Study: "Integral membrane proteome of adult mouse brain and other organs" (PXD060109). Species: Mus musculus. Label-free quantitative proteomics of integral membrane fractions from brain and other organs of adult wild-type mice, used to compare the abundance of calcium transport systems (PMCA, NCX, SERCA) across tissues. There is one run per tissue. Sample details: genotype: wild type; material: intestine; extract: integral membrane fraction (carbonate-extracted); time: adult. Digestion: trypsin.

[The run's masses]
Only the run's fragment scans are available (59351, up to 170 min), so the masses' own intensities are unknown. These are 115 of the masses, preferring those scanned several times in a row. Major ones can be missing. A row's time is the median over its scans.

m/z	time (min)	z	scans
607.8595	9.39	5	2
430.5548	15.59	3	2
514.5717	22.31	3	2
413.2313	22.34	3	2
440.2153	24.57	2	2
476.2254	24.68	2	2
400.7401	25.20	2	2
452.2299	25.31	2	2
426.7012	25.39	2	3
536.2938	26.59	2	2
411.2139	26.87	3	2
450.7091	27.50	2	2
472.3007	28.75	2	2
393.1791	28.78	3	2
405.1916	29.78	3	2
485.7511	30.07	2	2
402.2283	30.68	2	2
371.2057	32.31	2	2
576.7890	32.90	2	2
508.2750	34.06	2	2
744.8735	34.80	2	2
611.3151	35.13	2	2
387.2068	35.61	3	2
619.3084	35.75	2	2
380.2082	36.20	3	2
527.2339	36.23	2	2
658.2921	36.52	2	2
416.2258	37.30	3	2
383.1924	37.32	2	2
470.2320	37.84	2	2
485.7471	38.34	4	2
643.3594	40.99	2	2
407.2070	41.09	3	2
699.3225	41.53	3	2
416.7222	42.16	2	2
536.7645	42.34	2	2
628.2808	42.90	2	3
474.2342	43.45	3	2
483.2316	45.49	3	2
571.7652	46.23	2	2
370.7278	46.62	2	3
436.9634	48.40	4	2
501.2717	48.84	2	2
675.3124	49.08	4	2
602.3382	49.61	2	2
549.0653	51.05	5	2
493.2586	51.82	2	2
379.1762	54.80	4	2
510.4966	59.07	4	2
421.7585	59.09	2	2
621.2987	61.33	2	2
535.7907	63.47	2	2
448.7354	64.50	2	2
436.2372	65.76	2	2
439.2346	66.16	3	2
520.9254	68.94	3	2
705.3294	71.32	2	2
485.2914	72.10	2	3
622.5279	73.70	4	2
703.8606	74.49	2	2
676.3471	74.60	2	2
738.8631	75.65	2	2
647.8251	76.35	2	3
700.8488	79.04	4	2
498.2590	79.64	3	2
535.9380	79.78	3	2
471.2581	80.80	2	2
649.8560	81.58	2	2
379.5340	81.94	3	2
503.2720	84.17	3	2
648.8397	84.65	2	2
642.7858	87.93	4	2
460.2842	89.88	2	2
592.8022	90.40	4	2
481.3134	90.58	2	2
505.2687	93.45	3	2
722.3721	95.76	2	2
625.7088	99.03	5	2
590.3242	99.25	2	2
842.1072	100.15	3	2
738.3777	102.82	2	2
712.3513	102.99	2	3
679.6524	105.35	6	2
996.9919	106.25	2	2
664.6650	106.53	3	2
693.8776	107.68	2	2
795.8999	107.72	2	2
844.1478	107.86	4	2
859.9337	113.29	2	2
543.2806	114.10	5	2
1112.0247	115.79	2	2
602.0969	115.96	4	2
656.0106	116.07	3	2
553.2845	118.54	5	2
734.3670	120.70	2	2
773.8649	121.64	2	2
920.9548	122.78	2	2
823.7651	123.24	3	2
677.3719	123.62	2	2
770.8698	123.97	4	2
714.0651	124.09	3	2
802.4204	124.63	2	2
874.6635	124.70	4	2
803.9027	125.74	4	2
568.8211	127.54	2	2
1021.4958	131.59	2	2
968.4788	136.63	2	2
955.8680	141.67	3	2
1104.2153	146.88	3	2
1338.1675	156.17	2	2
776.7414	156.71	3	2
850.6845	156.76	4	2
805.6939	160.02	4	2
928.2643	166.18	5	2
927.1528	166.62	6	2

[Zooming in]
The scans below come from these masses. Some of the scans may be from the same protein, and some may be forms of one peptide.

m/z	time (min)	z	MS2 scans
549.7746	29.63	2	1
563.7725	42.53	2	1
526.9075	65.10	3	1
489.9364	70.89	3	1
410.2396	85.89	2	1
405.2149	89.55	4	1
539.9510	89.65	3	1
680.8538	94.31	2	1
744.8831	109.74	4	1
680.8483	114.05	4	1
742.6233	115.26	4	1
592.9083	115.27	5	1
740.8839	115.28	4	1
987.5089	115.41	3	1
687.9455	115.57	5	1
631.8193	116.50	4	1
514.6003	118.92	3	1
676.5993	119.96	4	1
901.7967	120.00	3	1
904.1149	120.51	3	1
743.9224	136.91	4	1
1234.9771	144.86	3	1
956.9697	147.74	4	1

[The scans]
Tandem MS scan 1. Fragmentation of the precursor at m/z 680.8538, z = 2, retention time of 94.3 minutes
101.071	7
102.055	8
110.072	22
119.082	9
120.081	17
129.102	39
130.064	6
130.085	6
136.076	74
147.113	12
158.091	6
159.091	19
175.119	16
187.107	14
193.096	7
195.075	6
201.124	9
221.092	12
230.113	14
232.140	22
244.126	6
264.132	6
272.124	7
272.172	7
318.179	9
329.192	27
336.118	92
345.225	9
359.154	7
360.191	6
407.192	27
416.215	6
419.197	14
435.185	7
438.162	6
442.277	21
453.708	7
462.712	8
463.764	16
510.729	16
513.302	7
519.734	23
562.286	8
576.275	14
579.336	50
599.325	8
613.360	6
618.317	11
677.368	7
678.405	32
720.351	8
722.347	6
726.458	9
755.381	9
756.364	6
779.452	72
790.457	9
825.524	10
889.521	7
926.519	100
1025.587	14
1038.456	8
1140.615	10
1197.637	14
Rank 1: YGDVFTVHLGPR 99%
Protein: Cytochrome P450 (Cyp2b10, G3X8Q9) (or a close relative)
Explained peaks: y1 = 175.119, y2 = 272.172, y3 = 329.192, y4 = 442.277, y5 = 579.336, y6 = 678.405, y7 = 779.452, y8 = 926.519, y8^2 = 463.764, y9 = 1025.587, y9^2 = 513.302, y10 = 1140.615, y11 = 1197.637, y11^2 = 599.325, b2 = 221.092, b3 = 336.118, b4 = 435.185, y1-17 = 158.091, a2 = 193.096, a4 = 407.192, int(TV) = 201.124, int(GDV) = 272.124, Imm-H = 110.072, Imm-F = 120.081, Imm-Y = 136.076

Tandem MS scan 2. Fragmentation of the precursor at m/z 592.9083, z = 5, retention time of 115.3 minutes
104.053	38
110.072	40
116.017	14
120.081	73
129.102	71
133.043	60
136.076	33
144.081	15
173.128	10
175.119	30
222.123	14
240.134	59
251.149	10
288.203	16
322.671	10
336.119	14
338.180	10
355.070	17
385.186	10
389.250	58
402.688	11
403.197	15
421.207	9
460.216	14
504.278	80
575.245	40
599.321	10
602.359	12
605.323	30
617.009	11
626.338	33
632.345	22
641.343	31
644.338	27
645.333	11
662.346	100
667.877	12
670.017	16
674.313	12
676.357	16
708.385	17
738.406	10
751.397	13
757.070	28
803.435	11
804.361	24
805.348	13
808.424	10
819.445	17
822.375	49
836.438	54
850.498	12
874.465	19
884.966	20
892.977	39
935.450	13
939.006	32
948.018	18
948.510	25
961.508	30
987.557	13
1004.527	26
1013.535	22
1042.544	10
Rank 1: EKYGDVFTVHLGPRPVVMLC[+57.0215]GTDTIR 99%
Protein: Cytochrome P450 (Cyp2b10, G3X8Q9) (or a close relative)
Explained peaks: y1 = 175.119, y2 = 288.203, y3 = 389.250, y4 = 504.278, y5 = 605.323, y6 = 662.346, y7 = 822.375, y8 = 935.450, y15^2 = 836.438, y16^2 = 892.977, y17^2 = 961.508, y17^3 = 641.343, y20^3 = 757.070, b3 = 421.207, b11^2 = 645.333, b16^3 = 599.321, b17^2 = 948.018, b17^3 = 632.345, b18^2 = 1013.535, y6-18 = 644.338, y6-18^2 = 322.671, y7-18 = 804.361, y7-17 = 805.348, y7-18^2 = 402.688, b2-18 = 240.134, b3-18 = 403.197, b4-18 = 460.216, b5-18 = 575.245, b6-18 = 674.313, b17-18^2 = 939.006, b18-18^2 = 1004.527, int(HL) = 251.149, int(YGD) = 336.119, int(TVH) = 338.180, Imm-M = 104.053, Imm-H = 110.072, Imm-F = 120.081, Imm-C(cam) = 133.043, Imm-Y = 136.076

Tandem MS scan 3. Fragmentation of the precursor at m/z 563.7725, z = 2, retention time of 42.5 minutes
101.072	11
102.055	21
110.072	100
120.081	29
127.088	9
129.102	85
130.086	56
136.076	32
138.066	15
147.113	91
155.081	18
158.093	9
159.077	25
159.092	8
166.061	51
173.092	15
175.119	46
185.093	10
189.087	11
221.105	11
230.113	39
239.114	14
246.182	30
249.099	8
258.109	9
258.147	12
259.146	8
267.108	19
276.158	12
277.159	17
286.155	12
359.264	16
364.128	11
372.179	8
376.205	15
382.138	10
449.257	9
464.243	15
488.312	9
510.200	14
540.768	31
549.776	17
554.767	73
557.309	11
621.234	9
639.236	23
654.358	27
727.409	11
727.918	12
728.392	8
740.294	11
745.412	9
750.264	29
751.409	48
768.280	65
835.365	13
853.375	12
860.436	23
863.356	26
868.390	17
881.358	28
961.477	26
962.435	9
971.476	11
Rank 1: [+27.9949]-HTDQEELVK 85%
Protein: Collagen alpha-3(VI) chain (Col6a3, E9PWQ3)
Explained peaks: y1 = 147.113, y2 = 246.182, y3 = 359.264, y4 = 488.312, y6 = 745.412, y7 = 860.436, y8 = 961.477, b1 = 166.061, b2 = 267.108, b3 = 382.138, b4 = 510.200, b5 = 639.236, b6 = 768.280, b7 = 881.358, y1-18 = 129.102, y1-17 = 130.086, y6-18 = 727.409, y6-17 = 728.392, b2-18 = 249.099, b3-18 = 364.128, b5-18 = 621.234, b6-18 = 750.264, b7-18 = 863.356, b8-18 = 962.435, a1 = 138.066, a2 = 239.114, prec-18^2 = 554.767, int(QE-28) = 230.113, int(QE) = 258.109, int(EEL) = 372.179, Imm-Q = 101.072, Imm-E = 102.055, Imm-H = 110.072

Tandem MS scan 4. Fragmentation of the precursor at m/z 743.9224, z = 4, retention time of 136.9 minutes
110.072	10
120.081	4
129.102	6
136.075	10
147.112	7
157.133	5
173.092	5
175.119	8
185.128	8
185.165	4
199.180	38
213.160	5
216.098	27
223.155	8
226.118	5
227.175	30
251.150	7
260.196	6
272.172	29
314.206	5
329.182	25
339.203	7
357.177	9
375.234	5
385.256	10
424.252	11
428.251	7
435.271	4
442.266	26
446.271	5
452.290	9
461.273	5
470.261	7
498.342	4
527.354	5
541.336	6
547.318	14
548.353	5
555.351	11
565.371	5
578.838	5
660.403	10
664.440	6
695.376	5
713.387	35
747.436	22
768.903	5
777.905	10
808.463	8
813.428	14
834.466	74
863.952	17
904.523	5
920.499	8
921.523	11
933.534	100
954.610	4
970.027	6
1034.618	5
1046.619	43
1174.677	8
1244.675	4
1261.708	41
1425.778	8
Rank 1: IAEGVPQLLIVLTAEPSGDDVRGPSVVLK 99%
Protein: Collagen alpha-3(VI) chain (Col6a3, E9PWQ3)
Explained peaks: y1 = 147.112, y2 = 260.196, y9 = 954.610, y14 = 1425.778, y14^2 = 713.387, y15^2 = 777.905, y16^2 = 813.428, y17^2 = 863.952, y18^2 = 920.499, y19^2 = 970.027, b2 = 185.128, b5 = 470.261, b7 = 695.376, b8 = 808.463, b10 = 1034.618, y1-18 = 129.102, y5-18 = 527.354, y15-18^2 = 768.903, b9-17 = 904.523, a2 = 157.133, int(PQL) = 339.203, int(AEGV) = 357.177, int(PQLL) = 452.290, int(PQLLI) = 565.371, int(PQLLIV) = 664.440
Likely interfering peptide: LISQIVSSITASLR/2 at m/z 744.44, with y1 = 175.119, b2 = 227.175, b3 = 314.206, y3 = 375.234, b4 = 442.266, y4 = 446.271, y5 = 547.318, b5 = 555.351, y6 = 660.403, y7 = 747.436, y8 = 834.466, y9 = 933.534, y10 = 1046.619, y11 = 1174.677, y12 = 1261.708

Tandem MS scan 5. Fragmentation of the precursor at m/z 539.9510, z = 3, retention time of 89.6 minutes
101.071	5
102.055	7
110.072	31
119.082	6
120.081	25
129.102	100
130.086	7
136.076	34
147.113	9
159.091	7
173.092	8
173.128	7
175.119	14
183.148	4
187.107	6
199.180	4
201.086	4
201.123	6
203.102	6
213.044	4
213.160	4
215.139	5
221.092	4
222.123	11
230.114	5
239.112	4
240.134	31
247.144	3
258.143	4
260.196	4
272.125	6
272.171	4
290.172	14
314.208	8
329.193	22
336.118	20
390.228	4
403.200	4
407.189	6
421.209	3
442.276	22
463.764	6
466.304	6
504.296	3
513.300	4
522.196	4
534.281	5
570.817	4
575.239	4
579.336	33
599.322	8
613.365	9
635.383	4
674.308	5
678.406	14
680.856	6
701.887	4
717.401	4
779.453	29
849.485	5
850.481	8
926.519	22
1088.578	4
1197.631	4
Relative to scan 1, the neutral mass is about 257.14 Da heavier. The peaks in common include scan 1's y5, y6, y7, y8, y8^2, y9^2, y11 and y11^2.
Rank 1: EKYGDVFTVHLGPR 99%
Protein: Cytochrome P450 (Cyp2b10, G3X8Q9) (or a close relative)
Explained peaks: y1 = 175.119, y2 = 272.171, y3 = 329.193, y4 = 442.276, y5 = 579.336, y5^2 = 290.172, y6 = 678.406, y7 = 779.453, y7^2 = 390.228, y8 = 926.519, y8^2 = 463.764, y9^2 = 513.300, y10^2 = 570.817, y11 = 1197.631, y11^2 = 599.322, y12^2 = 680.856, b2 = 258.143, b3 = 421.209, y9-18^2 = 504.296, b2-18 = 240.134, b3-18 = 403.200, b5-18 = 575.239, b6-18 = 674.308, a1 = 102.055, prec-17^3 = 534.281, int(TV-28) = 173.128, int(TV) = 201.123, int(YG) = 221.092, int(VF) = 247.144, int(GDV) = 272.125, int(YGD) = 336.118, Imm-H = 110.072, Imm-F = 120.081, Imm-Y = 136.076

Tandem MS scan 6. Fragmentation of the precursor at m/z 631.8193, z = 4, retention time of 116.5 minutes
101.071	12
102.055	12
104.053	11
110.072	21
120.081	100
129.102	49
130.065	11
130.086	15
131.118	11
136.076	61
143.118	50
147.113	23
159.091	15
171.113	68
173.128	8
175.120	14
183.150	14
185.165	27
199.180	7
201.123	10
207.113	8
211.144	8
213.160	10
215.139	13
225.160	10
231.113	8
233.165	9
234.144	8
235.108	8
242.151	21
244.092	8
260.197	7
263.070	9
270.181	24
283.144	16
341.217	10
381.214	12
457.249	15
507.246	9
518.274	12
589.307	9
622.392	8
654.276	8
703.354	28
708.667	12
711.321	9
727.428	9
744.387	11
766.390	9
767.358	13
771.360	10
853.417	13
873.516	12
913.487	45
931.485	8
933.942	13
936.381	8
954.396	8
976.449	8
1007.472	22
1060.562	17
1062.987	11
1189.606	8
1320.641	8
Rank 1: VAVIQFSEDSKMEFPLNAHFSK 99%
Protein: Collagen alpha-3(VI) chain (Col6a3, E9PWQ3)
Explained peaks: y1 = 147.113, y2 = 234.144, y3 = 381.214, y4 = 518.274, y5 = 589.307, y6 = 703.354, y8 = 913.487, y8^2 = 457.249, y9 = 1060.562, y10 = 1189.606, y11 = 1320.641, y16^2 = 933.942, y17^2 = 1007.472, b2 = 171.113, b3 = 270.181, y1-18 = 129.102, y1-17 = 130.086, y18-17^2 = 1062.987, a2 = 143.118, int(PL-28) = 183.150, int(VI-28) = 185.165, int(FS-28) = 207.113, int(PL) = 211.144, int(VI) = 213.160, int(FS) = 235.108, int(IQ) = 242.151, int(VIQ) = 341.217, Imm-Q = 101.071, Imm-E = 102.055, Imm-M = 104.053, Imm-H = 110.072, Imm-F = 120.081

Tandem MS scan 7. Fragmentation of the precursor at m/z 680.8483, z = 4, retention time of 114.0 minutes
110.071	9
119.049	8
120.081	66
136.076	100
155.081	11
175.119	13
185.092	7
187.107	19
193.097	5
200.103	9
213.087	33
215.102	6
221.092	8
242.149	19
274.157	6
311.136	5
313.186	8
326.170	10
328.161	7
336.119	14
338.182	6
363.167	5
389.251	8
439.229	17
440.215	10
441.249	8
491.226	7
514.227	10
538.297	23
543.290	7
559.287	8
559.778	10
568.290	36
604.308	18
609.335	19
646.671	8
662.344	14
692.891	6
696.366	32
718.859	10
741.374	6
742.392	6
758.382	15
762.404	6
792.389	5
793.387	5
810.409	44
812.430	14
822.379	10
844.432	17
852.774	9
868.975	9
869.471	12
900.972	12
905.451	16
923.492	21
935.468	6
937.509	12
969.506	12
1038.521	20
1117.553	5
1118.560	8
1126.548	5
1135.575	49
Rank 1: YGDVFTVHLGPRPVVM[+15.9949]LC[+57.0215]GTDTIR as its M+1 isotope 90%
Protein: Cytochrome P450 (Cyp2b10, G3X8Q9) (or a close relative)
Explained peaks: y1 = 175.119, y3 = 389.251, y6 = 662.344, y7 = 822.379, y8 = 935.468, y15^2 = 844.432, y16^2 = 900.972, y17^2 = 969.506, y17^3 = 646.671, y20^3 = 762.404, y23^3 = 852.774, b2 = 221.092, b3 = 336.119, y13-18^2 = 758.382, y15-64^2 = 812.430, y16-64^2 = 868.975, y17-64^2 = 937.509, a2 = 193.097, int(TVH) = 338.182, Imm-H = 110.071, Imm-F = 120.081, Imm-Y = 136.076, y16-64^2+i = 869.471

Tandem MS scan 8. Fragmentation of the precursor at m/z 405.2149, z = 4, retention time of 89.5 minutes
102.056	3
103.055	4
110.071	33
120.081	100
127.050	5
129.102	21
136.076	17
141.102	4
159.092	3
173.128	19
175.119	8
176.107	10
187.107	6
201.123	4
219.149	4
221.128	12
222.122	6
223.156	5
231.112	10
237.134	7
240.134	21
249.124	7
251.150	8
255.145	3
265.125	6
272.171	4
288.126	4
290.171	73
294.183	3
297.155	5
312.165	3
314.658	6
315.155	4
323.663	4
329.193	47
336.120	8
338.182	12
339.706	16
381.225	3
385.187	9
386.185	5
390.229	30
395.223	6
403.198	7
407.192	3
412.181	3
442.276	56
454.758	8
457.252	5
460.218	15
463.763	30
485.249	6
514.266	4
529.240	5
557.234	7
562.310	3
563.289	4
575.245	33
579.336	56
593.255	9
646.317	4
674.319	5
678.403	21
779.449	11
The same neutral mass as scan 5, in a different charge state and at about the same time. Recurring here: scan 5's y3, y4, y5, y5^2, y6, y7, y7^2 and y8^2.
Rank 1: EKYGDVFTVHLGPR 99%
Protein: Cytochrome P450 (Cyp2b10, G3X8Q9) (or a close relative)
Explained peaks: y1 = 175.119, y2 = 272.171, y3 = 329.193, y4 = 442.276, y5 = 579.336, y5^2 = 290.171, y6 = 678.403, y6^2 = 339.706, y7 = 779.449, y7^2 = 390.229, y8^2 = 463.763, b5 = 593.255, y2-17 = 255.145, y3-17 = 312.165, y5-17 = 562.310, y7-18^2 = 381.225, y8-18^2 = 454.758, b2-18 = 240.134, b3-18 = 403.198, b4-18 = 460.218, b5-18 = 575.245, b5-18^2 = 288.126, b6-18 = 674.319, a1 = 102.056, int(TV-28) = 173.128, int(TV) = 201.123, int(FT-28) = 221.128, int(HL-28) = 223.156, int(FT-18) = 231.112, int(VH) = 237.134, int(FT) = 249.124, int(HL) = 251.150, int(YGD) = 336.120, int(TVH) = 338.182, int(FTVH) = 485.249, Imm-H = 110.071, Imm-F = 120.081, Imm-Y = 136.076

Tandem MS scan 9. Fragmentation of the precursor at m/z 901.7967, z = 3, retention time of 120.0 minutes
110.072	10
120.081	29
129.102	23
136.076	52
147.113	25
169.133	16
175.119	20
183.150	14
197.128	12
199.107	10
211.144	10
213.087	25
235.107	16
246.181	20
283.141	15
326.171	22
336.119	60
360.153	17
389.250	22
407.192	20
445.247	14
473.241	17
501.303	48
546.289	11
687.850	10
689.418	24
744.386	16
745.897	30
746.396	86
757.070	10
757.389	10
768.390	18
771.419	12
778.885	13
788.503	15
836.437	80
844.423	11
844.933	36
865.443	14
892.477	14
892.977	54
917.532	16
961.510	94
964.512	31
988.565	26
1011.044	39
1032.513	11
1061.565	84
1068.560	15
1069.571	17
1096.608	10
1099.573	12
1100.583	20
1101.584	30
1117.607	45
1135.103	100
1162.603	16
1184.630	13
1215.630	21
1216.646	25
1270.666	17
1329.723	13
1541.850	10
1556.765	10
Against scan 2, this peptide measures about 257.14 Da lighter. Recurring here: that scan's y1, y3, y15^2, y16^2 and y17^2.
Rank 1: YGDVFTVHLGPRPVVMLC[+57.0215]GTDTIR 90%
Protein: Cytochrome P450 (Cyp2b10, G3X8Q9) (or a close relative)
Explained peaks: y1 = 175.119, y3 = 389.250, y15^2 = 836.437, y16^2 = 892.977, y17^2 = 961.510, y18^2 = 1011.044, y19^2 = 1061.565, y20^2 = 1135.103, y21^2 = 1184.630, y23^2 = 1270.666, b3 = 336.119, b9 = 1032.513, int(PV-28) = 169.133, int(PV) = 197.128, Imm-H = 110.072, Imm-F = 120.081, Imm-Y = 136.076

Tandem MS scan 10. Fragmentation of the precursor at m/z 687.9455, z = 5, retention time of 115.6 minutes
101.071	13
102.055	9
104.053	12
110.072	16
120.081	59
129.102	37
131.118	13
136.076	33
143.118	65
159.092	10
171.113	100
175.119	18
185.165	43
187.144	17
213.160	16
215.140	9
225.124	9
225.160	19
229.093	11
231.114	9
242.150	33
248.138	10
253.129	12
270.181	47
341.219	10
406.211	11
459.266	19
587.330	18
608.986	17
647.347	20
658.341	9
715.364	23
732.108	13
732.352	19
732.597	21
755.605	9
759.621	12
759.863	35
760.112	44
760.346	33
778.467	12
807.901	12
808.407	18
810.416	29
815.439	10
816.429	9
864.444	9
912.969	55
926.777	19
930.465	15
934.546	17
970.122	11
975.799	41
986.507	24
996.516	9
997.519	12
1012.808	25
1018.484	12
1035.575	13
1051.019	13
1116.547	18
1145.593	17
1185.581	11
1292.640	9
Relative to scan 6, this peptide measures about 911.44 Da heavier. The peaks in common include that scan's b2 and b3. Moved by the same mass, divided by the ion's charge: scan 6's y2 to 1145.593 (y10 here), y8^2 to 912.969 (y16^2 here).
Rank 1: VAVIQFSEDSKMEFPLNAHFSKDEVQNAVR 99%
Protein: Collagen alpha-3(VI) chain (Col6a3, E9PWQ3)
Explained peaks: y1 = 175.119, y4 = 459.266, y5 = 587.330, y7 = 815.439, y8 = 930.465, y10 = 1145.593, y12^2 = 715.364, y14^2 = 807.901, y15^2 = 864.444, y16^2 = 912.969, y16^3 = 608.986, y17^2 = 986.507, y18^2 = 1051.019, y19^2 = 1116.547, y24^3 = 926.777, y25^3 = 975.799, y26^3 = 1018.484, b2 = 171.113, b3 = 270.181, a2 = 143.118, int(VI-28) = 185.165, int(VI) = 213.160, int(IQ) = 242.150, int(VIQ) = 341.219, Imm-Q = 101.071, Imm-E = 102.055, Imm-M = 104.053, Imm-H = 110.072, Imm-F = 120.081, y14^2+i = 808.407

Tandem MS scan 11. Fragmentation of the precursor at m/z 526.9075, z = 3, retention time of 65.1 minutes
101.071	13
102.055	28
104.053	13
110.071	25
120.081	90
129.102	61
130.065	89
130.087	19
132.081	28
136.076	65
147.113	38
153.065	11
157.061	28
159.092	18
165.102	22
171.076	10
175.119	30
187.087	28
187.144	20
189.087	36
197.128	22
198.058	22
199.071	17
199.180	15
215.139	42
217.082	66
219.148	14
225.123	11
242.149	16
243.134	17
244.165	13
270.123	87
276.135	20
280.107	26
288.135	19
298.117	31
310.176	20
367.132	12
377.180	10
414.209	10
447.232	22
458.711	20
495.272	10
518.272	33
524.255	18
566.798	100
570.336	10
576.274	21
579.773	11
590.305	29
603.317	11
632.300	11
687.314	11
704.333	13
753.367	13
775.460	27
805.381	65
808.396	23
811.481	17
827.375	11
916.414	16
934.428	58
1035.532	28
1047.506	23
Rank 1: EWSEIETQEHYK 99%
Protein: Major facilitator superfamily domain-containing protein 8 (Mfsd8, Q8BH31)
Explained peaks: y1 = 147.113, y2 = 310.176, y3 = 447.232, y4 = 576.274, y5 = 704.333, y6 = 805.381, y7 = 934.428, y8 = 1047.506, y8^2 = 524.255, y10^2 = 632.300, y1-18 = 129.102, y1-17 = 130.087, y5-17 = 687.314, y7-18 = 916.414, y7-18^2 = 458.711, y9-18^2 = 579.773, b2-18 = 298.117, a1 = 102.055, a2 = 288.135, Imm-Q = 101.071, Imm-H = 110.071, Imm-Y = 136.076, Imm-W = 159.092
Likely interfering peptide: FQTAPPGKYPNGFR/3 at m/z 527.27, with y1 = 175.119, b2 = 276.135, b3 = 377.180, y5 = 590.305, y6 = 753.367, y9 = 1035.532

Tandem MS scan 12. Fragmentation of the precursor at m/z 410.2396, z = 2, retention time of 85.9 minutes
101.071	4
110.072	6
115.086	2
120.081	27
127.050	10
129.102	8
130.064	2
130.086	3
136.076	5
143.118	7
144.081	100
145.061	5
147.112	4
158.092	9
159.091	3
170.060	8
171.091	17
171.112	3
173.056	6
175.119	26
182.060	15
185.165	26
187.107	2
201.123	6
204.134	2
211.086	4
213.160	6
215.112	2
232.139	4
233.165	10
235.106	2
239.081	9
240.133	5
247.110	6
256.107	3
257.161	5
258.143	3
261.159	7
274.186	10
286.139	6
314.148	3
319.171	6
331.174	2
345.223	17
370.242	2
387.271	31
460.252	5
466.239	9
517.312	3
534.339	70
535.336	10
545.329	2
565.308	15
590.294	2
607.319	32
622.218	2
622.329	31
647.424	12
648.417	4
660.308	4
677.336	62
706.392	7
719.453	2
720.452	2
Rank 1: LVFDGLR 85%
Explained peaks: y1 = 175.119, y3 = 345.223, y4 = 460.252, y5 = 607.319, y6 = 706.392, b2 = 213.160, y1-17 = 158.092, y5-17 = 590.294, a2 = 185.165, Imm-F = 120.081
Likely interfering peptide: GDIFLVR/2 at m/z 410.24, with b2 = 173.056, y2 = 274.186, b3 = 286.139, y3 = 387.271, y4 = 534.339, y5 = 647.424

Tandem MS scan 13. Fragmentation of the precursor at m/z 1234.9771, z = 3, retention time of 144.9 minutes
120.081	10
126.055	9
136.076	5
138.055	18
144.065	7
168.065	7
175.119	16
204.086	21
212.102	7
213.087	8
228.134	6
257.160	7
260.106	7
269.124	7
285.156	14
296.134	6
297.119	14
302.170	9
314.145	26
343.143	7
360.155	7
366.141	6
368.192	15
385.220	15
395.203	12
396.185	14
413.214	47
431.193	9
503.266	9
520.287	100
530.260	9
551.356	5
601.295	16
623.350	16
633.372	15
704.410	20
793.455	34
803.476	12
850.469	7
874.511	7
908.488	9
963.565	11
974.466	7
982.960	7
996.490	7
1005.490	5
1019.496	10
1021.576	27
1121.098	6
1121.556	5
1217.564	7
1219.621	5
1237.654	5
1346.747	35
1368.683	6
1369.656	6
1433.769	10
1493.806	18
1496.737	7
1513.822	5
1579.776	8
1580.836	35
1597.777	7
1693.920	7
Rank 1: QGGAVPIGIGIGNADISEMQTISFIPDFAVAIPTFR 99%
Protein: Collagen alpha-3(VI) chain (Col6a3, E9PWQ3)
Explained peaks: y1 = 175.119, y4 = 520.287, y5 = 633.372, y6 = 704.410, y7 = 803.476, y8 = 874.511, y9 = 1021.576, y12 = 1346.747, y13 = 1493.806, y14 = 1580.836, y15 = 1693.920, b4 = 314.145, b5 = 413.214, b7 = 623.350, b9 = 793.455, b10 = 850.469, b11 = 963.565, b16 = 1433.769, y4-17 = 503.266, b4-18 = 296.134, b4-17 = 297.119, b5-18 = 395.203, b5-17 = 396.185, a5 = 385.220, int(PD) = 213.087, int(GAV) = 228.134, int(MQ) = 260.106, int(IGN) = 285.156, int(TIS) = 302.170, int(PDF) = 360.155, int(PDFA) = 431.193, int(PDFAV) = 530.260, int(PIGIGI) = 551.356, int(PDFAVA) = 601.295, Imm-F = 120.081

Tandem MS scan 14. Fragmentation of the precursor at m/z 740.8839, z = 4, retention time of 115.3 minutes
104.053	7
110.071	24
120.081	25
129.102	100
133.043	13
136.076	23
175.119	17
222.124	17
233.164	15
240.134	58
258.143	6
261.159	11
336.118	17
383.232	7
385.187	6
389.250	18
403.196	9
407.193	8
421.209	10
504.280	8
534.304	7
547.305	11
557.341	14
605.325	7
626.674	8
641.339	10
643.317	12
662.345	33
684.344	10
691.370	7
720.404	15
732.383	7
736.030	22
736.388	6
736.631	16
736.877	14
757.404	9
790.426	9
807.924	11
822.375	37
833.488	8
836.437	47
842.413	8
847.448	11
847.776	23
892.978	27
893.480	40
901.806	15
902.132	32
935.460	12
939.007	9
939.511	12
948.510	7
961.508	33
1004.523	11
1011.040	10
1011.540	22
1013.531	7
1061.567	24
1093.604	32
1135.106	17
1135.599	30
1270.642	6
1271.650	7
Same neutral mass as scan 2, in a different charge state and at about the same time. The peaks in common include that scan's y5, y6, y7, y8, y15^2, y16^2, y17^2 and y17^3.
Rank 1: EKYGDVFTVHLGPRPVVMLC[+57.0215]GTDTIR 99%
Protein: Cytochrome P450 (Cyp2b10, G3X8Q9) (or a close relative)
Explained peaks: y1 = 175.119, y3 = 389.250, y4 = 504.280, y5 = 605.325, y6 = 662.345, y7 = 822.375, y8 = 935.460, y14^2 = 807.924, y15^2 = 836.437, y16^2 = 892.978, y17^2 = 961.508, y17^3 = 641.339, y18^2 = 1011.040, y19^2 = 1061.567, y20^2 = 1135.106, y23^3 = 847.448, y24^3 = 901.806, b2 = 258.143, b3 = 421.209, b18^2 = 1013.531, b2-18 = 240.134, b3-18 = 403.196, b11-18 = 1271.650, b17-18^2 = 939.007, b18-18^2 = 1004.523, prec-18^4 = 736.388, prec-17^4 = 736.631, int(YGD) = 336.118, Imm-M = 104.053, Imm-H = 110.071, Imm-F = 120.081, Imm-C(cam) = 133.043, Imm-Y = 136.076, prec-17^4+i = 736.877, y23^3+i = 847.776, y16^2+i = 893.480, b17-18^2+i = 939.511, y18^2+i = 1011.540, y20^2+i = 1135.599

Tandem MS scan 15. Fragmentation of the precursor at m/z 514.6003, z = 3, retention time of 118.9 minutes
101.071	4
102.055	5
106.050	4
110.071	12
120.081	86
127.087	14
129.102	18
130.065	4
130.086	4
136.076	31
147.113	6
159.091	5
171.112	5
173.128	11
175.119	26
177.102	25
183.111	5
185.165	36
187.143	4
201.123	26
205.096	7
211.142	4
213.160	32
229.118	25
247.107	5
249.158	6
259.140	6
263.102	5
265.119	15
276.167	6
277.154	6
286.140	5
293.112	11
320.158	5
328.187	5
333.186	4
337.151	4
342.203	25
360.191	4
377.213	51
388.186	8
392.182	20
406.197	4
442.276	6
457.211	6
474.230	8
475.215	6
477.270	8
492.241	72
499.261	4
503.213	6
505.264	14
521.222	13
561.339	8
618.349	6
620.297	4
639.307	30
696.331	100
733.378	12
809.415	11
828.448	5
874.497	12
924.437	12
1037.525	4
Rank 1: IVEYLDIGFDTTR 99%
Protein: Collagen alpha-3(VI) chain (Col6a3, E9PWQ3)
Explained peaks: y1 = 175.119, y2 = 276.167, y3 = 377.213, y4 = 492.241, y5 = 639.307, y5^2 = 320.158, y6 = 696.331, y7 = 809.415, y8 = 924.437, y9 = 1037.525, b2 = 213.160, b3 = 342.203, b4 = 505.264, b5 = 618.349, b6 = 733.378, y2-17 = 259.140, y3-17 = 360.191, y4-18 = 474.230, y4-17 = 475.215, b7-18 = 828.448, a2 = 185.165, a4 = 477.270, int(IG) = 171.112, int(GF-28) = 177.102, int(VE-28) = 201.123, int(GF) = 205.096, int(VE) = 229.118, int(YL-28) = 249.158, int(FD) = 263.102, int(EY-28) = 265.119, int(YL) = 277.154, int(DIG) = 286.140, int(EY) = 293.112, int(EYL-18) = 388.186, int(VEY) = 392.182, int(EYL) = 406.197, int(EYLD) = 521.222, Imm-E = 102.055, Imm-F = 120.081, Imm-Y = 136.076

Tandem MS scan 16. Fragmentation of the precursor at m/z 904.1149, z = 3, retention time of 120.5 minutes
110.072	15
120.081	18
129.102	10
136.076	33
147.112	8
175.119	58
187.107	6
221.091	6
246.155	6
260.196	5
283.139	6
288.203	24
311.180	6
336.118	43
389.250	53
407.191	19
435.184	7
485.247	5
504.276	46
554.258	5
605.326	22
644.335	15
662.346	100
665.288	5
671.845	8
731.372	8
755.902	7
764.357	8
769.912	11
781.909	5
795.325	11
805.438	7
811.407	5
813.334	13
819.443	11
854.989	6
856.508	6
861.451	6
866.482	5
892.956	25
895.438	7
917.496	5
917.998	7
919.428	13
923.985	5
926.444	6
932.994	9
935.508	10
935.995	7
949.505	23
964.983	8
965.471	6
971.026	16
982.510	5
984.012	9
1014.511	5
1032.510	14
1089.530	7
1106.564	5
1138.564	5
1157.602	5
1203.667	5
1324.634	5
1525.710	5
Compared with scan 9, the neutral mass is about 6.95 Da heavier. The peaks in common include that scan's b3, b9, y1 and y3. Shifted by that mass, divided by the ion's charge: scan 9's y17^2 to 964.983, y18^2 to 1014.511, y20^2 to 1138.564.
Rank 1: YGDVFTVHLGPRPVVM[+15.9949]LC[+47.9847]GTDTIR 90%
Protein: Cytochrome P450 (Cyp2b10, G3X8Q9) (or a close relative)
Explained peaks: y1 = 175.119, y2 = 288.203, y3 = 389.250, y4 = 504.276, y5 = 605.326, y6 = 662.346, y7 = 813.334, y14^2 = 811.407, y17^2 = 964.983, y18^2 = 1014.511, y20^2 = 1138.564, b2 = 221.091, b3 = 336.118, b4 = 435.184, b8 = 919.428, b9 = 1032.510, b10 = 1089.530, b12^2 = 671.845, b14^2 = 769.912, b15^2 = 819.443, b16^2 = 892.956, b17^2 = 949.505, y6-18 = 644.335, y7-18 = 795.325, b6-18 = 665.288, b7-18 = 764.357, a4 = 407.191, int(GPR) = 311.180, int(FTVH) = 485.247, Imm-H = 110.072, Imm-F = 120.081, Imm-Y = 136.076

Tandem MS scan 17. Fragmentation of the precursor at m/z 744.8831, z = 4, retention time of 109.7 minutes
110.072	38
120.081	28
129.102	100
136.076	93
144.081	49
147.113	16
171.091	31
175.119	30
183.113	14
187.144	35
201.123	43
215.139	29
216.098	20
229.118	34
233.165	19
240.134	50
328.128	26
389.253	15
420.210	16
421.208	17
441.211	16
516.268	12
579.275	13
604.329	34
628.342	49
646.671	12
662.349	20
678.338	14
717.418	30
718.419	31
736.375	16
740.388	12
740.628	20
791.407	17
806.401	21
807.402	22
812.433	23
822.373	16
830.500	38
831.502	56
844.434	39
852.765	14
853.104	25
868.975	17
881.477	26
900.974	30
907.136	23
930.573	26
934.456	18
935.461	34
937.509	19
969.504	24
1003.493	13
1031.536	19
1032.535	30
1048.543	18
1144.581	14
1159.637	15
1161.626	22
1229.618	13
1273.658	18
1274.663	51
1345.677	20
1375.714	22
Compared with scan 14, this peptide measures about 16.00 Da heavier. Shared peaks include that scan's b3, y1, y3, y6, y7 and y8. Moved by the same mass, divided by the ion's charge: that scan's y15^2 to 844.434, y16^2 to 900.974, y17^2 to 969.504, y17^3 to 646.671, y23^3 to 852.765.
Rank 1: EKYGDVFTVHLGPRPVVM[+15.9949]LC[+57.0215]GTDTIR 90%
Protein: Cytochrome P450 (Cyp2b10, G3X8Q9) (or a close relative)
Explained peaks: y1 = 175.119, y3 = 389.253, y6 = 662.349, y7 = 822.373, y8 = 935.461, y15^2 = 844.434, y16^2 = 900.974, y17^2 = 969.504, y17^3 = 646.671, y23^3 = 852.765, y24^3 = 907.136, b3 = 421.208, b21^3 = 791.407, y14-17^2 = 807.402, y15-64^2 = 812.433, y16-64^2 = 868.975, y17-64^2 = 937.509, b2-18 = 240.134, prec-18^4 = 740.388, prec-17^4 = 740.628, Imm-H = 110.072, Imm-F = 120.081, Imm-Y = 136.076, y23^3+i = 853.104
Likely interfering peptide: ITDNDVLIAIDSAK/2 at m/z 744.40, with y1 = 147.113, b2 = 215.139, y4 = 420.210, y6 = 604.329, y7 = 717.418, y8 = 830.500, y12 = 1273.658

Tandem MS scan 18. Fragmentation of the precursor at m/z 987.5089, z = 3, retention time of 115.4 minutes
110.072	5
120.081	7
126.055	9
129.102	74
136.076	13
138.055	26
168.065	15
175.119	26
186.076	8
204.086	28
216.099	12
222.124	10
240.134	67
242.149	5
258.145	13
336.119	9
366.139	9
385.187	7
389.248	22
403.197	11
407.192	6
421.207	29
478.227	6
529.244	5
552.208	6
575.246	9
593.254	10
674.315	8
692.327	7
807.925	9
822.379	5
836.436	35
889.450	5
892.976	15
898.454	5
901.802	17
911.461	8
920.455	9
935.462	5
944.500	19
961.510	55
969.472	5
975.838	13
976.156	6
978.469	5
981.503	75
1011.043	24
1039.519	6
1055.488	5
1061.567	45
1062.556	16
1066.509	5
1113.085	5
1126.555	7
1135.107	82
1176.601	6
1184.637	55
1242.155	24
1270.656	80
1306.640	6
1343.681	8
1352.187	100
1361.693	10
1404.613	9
Same neutral mass as scan 2, at another charge and at about the same time. The peaks in common include that scan's b3, y1, y3, y7, y8, y15^2, y16^2 and y17^2.
Rank 1: EKYGDVFTVHLGPRPVVMLC[+57.0215]GTDTIR 99%
Protein: Cytochrome P450 (Cyp2b10, G3X8Q9) (or a close relative)
Explained peaks: y1 = 175.119, y3 = 389.248, y7 = 822.379, y8 = 935.462, y9 = 1066.509, y12 = 1361.693, y14^2 = 807.925, y15^2 = 836.436, y16^2 = 892.976, y17^2 = 961.510, y18^2 = 1011.043, y19^2 = 1061.567, y20^2 = 1135.107, y21^2 = 1184.637, y22^2 = 1242.155, y23^2 = 1270.656, y24^2 = 1352.187, y24^3 = 901.802, y25^3 = 944.500, b2 = 258.145, b3 = 421.207, b4 = 478.227, b5 = 593.254, b6 = 692.327, b9 = 1039.519, y12-18 = 1343.681, b2-18 = 240.134, b3-18 = 403.197, b5-18 = 575.246, b6-18 = 674.315, prec-18^3 = 981.503, int(YGD) = 336.119, Imm-H = 110.072, Imm-F = 120.081, Imm-Y = 136.076

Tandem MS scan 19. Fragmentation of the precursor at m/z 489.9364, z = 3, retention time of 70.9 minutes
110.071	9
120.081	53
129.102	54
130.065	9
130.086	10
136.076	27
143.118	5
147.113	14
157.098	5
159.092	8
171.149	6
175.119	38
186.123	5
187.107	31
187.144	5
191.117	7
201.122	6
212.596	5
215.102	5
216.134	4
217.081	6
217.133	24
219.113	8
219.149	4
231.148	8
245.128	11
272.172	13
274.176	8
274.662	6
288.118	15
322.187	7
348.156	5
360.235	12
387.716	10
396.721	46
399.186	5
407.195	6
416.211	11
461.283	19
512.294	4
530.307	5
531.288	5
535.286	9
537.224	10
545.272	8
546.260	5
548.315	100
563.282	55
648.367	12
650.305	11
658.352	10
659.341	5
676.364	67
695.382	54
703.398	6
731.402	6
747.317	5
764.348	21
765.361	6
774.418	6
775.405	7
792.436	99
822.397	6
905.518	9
Rank 1: KSEAFLPFSTGKR 99%
Protein: a variant or close relative of Cytochrome P450 (Cyp2b10, G3X8Q9)
Explained peaks: y1 = 175.119, y3 = 360.235, y4 = 461.283, y4^2 = 231.148, y5 = 548.315, y5^2 = 274.662, y6 = 695.382, y7 = 792.436, y7^2 = 396.721, y8 = 905.518, b2 = 216.134, b4 = 416.211, b5 = 563.282, b6 = 676.364, y5-18 = 530.307, y5-17 = 531.288, y7-18 = 774.418, y7-17 = 775.405, y7-18^2 = 387.716, b4-17 = 399.186, b5-18 = 545.272, b5-17 = 546.260, b6-18 = 658.352, b6-17 = 659.341, a5 = 535.286, a6 = 648.367, int(GK) = 186.123, int(AF-28) = 191.117, int(SE) = 217.081, int(PF-28) = 217.133, int(AF) = 219.113, int(PF) = 245.128, int(SEA) = 288.118, int(EAF) = 348.156, Imm-F = 120.081

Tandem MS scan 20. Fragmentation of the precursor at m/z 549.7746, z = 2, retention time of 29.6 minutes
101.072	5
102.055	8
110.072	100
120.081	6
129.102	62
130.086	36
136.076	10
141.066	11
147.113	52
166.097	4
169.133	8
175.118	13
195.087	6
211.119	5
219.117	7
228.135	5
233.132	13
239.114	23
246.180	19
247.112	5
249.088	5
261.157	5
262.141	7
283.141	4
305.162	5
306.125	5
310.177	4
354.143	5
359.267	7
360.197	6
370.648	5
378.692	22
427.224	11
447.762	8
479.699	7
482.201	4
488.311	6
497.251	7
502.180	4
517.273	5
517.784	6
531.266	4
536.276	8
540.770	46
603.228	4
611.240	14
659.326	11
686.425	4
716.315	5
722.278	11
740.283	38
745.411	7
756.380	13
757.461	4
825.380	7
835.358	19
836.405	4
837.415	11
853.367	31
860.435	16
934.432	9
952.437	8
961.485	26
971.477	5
Relative to scan 3, this peptide measures about 28.00 Da lighter. The peaks in common include that scan's y1, y2, y3, y4, y6, y7 and y8. Moved by the same mass: that scan's b2 to 239.114, b3 to 354.143, b4 to 482.201, b5 to 611.240, b6 to 740.283.
Rank 1: HTDQEELVK 99%
Protein: Collagen alpha-3(VI) chain (Col6a3, E9PWQ3)
Explained peaks: y1 = 147.113, y2 = 246.180, y3 = 359.267, y4 = 488.311, y6 = 745.411, y7 = 860.435, y8 = 961.485, b2 = 239.114, b3 = 354.143, b4 = 482.201, b5 = 611.240, b5^2 = 306.125, b6 = 740.283, b6^2 = 370.648, b7 = 853.367, b8 = 952.437, y1-18 = 129.102, y1-17 = 130.086, b6-18 = 722.278, b7-18 = 835.358, b8-18 = 934.432, a2 = 211.119, a7 = 825.380, prec-18^2 = 540.770, int(DQEE) = 502.180, Imm-Q = 101.072, Imm-E = 102.055, Imm-H = 110.072

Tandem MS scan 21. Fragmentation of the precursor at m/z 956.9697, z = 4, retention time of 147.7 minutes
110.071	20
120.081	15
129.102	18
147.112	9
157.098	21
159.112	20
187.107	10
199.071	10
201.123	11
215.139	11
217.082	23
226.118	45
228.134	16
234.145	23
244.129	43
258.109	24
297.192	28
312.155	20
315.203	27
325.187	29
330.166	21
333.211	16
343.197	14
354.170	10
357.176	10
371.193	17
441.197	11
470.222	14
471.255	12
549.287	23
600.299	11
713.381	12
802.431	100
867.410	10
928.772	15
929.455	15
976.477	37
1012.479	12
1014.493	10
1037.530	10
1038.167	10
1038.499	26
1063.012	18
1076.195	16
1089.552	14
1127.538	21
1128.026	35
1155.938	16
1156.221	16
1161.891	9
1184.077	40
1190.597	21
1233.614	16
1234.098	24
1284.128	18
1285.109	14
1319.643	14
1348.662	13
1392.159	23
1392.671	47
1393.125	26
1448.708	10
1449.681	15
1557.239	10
Rank 1: VGSVQELSELSETVLETLHDAMHETLC[+71.0371]PGVTDVSK 90%
Protein: Collagen alpha-3(VI) chain (Col6a3, E9PWQ3)
Explained peaks: y1 = 147.112, y2 = 234.145, y3 = 333.211, y5 = 549.287, y8 = 802.431, y9 = 976.477, y10 = 1089.552, y11 = 1190.597, y12 = 1319.643, y18^2 = 1012.479, y19^2 = 1063.012, y20^2 = 1127.538, y21^2 = 1184.077, y22^2 = 1233.614, y23^2 = 1284.128, y24^2 = 1348.662, y25^2 = 1392.159, y26^2 = 1448.708, y28^3 = 1038.167, b2 = 157.098, b3 = 244.129, b4 = 343.197, b5 = 471.255, b6 = 600.299, b7 = 713.381, b9 = 929.455, y3-18 = 315.203, b3-18 = 226.118, b4-18 = 325.187, a2 = 129.102, int(SV-28) = 159.112, int(SV) = 187.107, int(SE-18) = 199.071, int(LS) = 201.123, int(TL) = 215.139, int(SE) = 217.082, int(VQ) = 228.134, int(QE) = 258.109, int(ELS-18) = 312.155, int(ELS) = 330.166, int(VQE) = 357.176, int(QEL) = 371.193, int(PGVTD) = 470.222, Imm-H = 110.071, y28^3+i = 1038.499, y25^2+i = 1392.671

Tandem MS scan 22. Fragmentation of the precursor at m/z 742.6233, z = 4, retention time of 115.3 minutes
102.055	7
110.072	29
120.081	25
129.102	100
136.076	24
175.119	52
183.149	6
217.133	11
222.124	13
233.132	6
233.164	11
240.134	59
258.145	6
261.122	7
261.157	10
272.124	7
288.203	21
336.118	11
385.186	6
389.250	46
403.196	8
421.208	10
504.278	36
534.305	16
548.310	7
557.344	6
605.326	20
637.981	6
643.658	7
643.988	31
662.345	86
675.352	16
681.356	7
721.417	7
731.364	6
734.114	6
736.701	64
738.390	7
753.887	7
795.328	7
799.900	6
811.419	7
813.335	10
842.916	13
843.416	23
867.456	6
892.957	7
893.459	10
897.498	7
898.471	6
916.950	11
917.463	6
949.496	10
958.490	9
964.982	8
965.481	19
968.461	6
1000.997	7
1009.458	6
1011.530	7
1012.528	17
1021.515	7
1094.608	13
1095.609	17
Against scan 17, this peptide measures about 9.04 Da lighter. Recurring here: scan 17's b3, y1, y3 and y6. Moved by the same mass, divided by the ion's charge: that scan's y7 to 813.335, y17^2 to 964.982, y17^3 to 643.658.
Rank 1: EKYGDVFTVHLGPRPVVM[+15.9949]LC[+47.9847]GTDTIR 85%
Protein: Cytochrome P450 (Cyp2b10, G3X8Q9) (or a close relative)
Explained peaks: y1 = 175.119, y2 = 288.203, y3 = 389.250, y4 = 504.278, y5 = 605.326, y6 = 662.345, y7 = 813.335, y17^2 = 964.982, y17^3 = 643.658, b2 = 258.145, b3 = 421.208, b16^2 = 898.471, b18^3 = 681.356, y7-18 = 795.328, y9-64 = 1009.458, b2-18 = 240.134, b3-18 = 403.196, b18-18^2 = 1012.528, a1 = 102.055, int(GDV) = 272.124, int(YGD) = 336.118, Imm-H = 110.072, Imm-F = 120.081, Imm-Y = 136.076

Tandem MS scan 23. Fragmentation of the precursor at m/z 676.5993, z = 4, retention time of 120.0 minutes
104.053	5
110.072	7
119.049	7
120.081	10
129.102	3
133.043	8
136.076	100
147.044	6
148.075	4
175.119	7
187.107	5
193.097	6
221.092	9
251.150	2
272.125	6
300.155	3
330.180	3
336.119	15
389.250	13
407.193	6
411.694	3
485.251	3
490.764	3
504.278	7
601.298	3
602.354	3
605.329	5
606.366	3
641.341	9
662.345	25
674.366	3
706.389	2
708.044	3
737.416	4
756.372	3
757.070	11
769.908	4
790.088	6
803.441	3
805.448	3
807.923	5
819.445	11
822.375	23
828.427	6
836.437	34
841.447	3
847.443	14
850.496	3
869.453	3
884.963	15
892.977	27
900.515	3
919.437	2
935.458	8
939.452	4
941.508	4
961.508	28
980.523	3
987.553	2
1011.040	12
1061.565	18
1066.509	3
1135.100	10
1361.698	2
The same neutral mass as scan 9, at another charge and at about the same time. Shared peaks include scan 9's y1, y3, y15^2, y16^2, y17^2, y18^2, y19^2 and y20^2.
Rank 1: YGDVFTVHLGPRPVVMLC[+57.0215]GTDTIR 99%
Protein: Cytochrome P450 (Cyp2b10, G3X8Q9) (or a close relative)
Explained peaks: y1 = 175.119, y3 = 389.250, y4 = 504.278, y5 = 605.329, y6 = 662.345, y7 = 822.375, y7^2 = 411.694, y8 = 935.458, y9 = 1066.509, y12 = 1361.698, y14^2 = 807.923, y15^2 = 836.437, y16^2 = 892.977, y17^2 = 961.508, y17^3 = 641.341, y18^2 = 1011.040, y18^3 = 674.366, y19^2 = 1061.565, y19^3 = 708.044, y20^2 = 1135.100, y20^3 = 757.070, y21^3 = 790.088, y22^3 = 828.427, y23^3 = 847.443, b2 = 221.092, b3 = 336.119, b8 = 919.437, b14^2 = 769.908, b15^2 = 819.445, b16^2 = 884.963, b17^2 = 941.508, a2 = 193.097, int(HL) = 251.150, int(GDV) = 272.125, int(FTVH) = 485.251, Imm-M = 104.053, Imm-H = 110.072, Imm-F = 120.081, Imm-C(cam) = 133.043, Imm-Y = 136.076

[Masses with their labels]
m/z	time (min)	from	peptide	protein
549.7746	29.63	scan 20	HTDQEELVK	Col6a3
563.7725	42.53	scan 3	[+27.9949]-HTDQEELVK	Col6a3
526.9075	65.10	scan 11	EWSEIETQEHYK	Mfsd8
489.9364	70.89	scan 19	KSEAFLPFSTGKR	a variant or close relative of Cyp2b10
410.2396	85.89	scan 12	LVFDGLR	-
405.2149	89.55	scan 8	EKYGDVFTVHLGPR	Cyp2b10 (or a close relative)
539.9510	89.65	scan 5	EKYGDVFTVHLGPR	Cyp2b10 (or a close relative)
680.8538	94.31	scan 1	YGDVFTVHLGPR	Cyp2b10 (or a close relative)
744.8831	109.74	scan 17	EKYGDVFTVHLGPRPVVM[+15.9949]LC[+57.0215]GTDTIR	Cyp2b10 (or a close relative)
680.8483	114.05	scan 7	YGDVFTVHLGPRPVVM[+15.9949]LC[+57.0215]GTDTIR as its M+1 isotope	Cyp2b10 (or a close relative)
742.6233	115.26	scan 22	EKYGDVFTVHLGPRPVVM[+15.9949]LC[+47.9847]GTDTIR	Cyp2b10 (or a close relative)
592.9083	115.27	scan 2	EKYGDVFTVHLGPRPVVMLC[+57.0215]GTDTIR	Cyp2b10 (or a close relative)
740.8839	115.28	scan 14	EKYGDVFTVHLGPRPVVMLC[+57.0215]GTDTIR	Cyp2b10 (or a close relative)
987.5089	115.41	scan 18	EKYGDVFTVHLGPRPVVMLC[+57.0215]GTDTIR	Cyp2b10 (or a close relative)
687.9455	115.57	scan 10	VAVIQFSEDSKMEFPLNAHFSKDEVQNAVR	Col6a3
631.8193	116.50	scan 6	VAVIQFSEDSKMEFPLNAHFSK	Col6a3
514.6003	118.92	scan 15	IVEYLDIGFDTTR	Col6a3
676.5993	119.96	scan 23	YGDVFTVHLGPRPVVMLC[+57.0215]GTDTIR	Cyp2b10 (or a close relative)
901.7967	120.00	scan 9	YGDVFTVHLGPRPVVMLC[+57.0215]GTDTIR	Cyp2b10 (or a close relative)
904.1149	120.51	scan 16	YGDVFTVHLGPRPVVM[+15.9949]LC[+47.9847]GTDTIR	Cyp2b10 (or a close relative)
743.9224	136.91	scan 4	IAEGVPQLLIVLTAEPSGDDVRGPSVVLK	Col6a3
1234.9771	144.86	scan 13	QGGAVPIGIGIGNADISEMQTISFIPDFAVAIPTFR	Col6a3
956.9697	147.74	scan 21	VGSVQELSELSETVLETLHDAMHETLC[+71.0371]PGVTDVSK	Col6a3

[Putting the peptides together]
- Scans 1, 2, 5, 7, 8, 9, 14, 16, 17, 18, 19, 22 and 23: 5 peptides of Cytochrome P450 (Cyp2b10, G3X8Q9) or of its close relatives.
- Scans 3, 4, 6, 10, 13, 15, 20 and 21: 7 peptides of Collagen alpha-3(VI) chain (Col6a3, E9PWQ3). These scans cover residues 1125-1189, 1255-1297, 1369-1377 and 1796-1830 of its 3284 residues.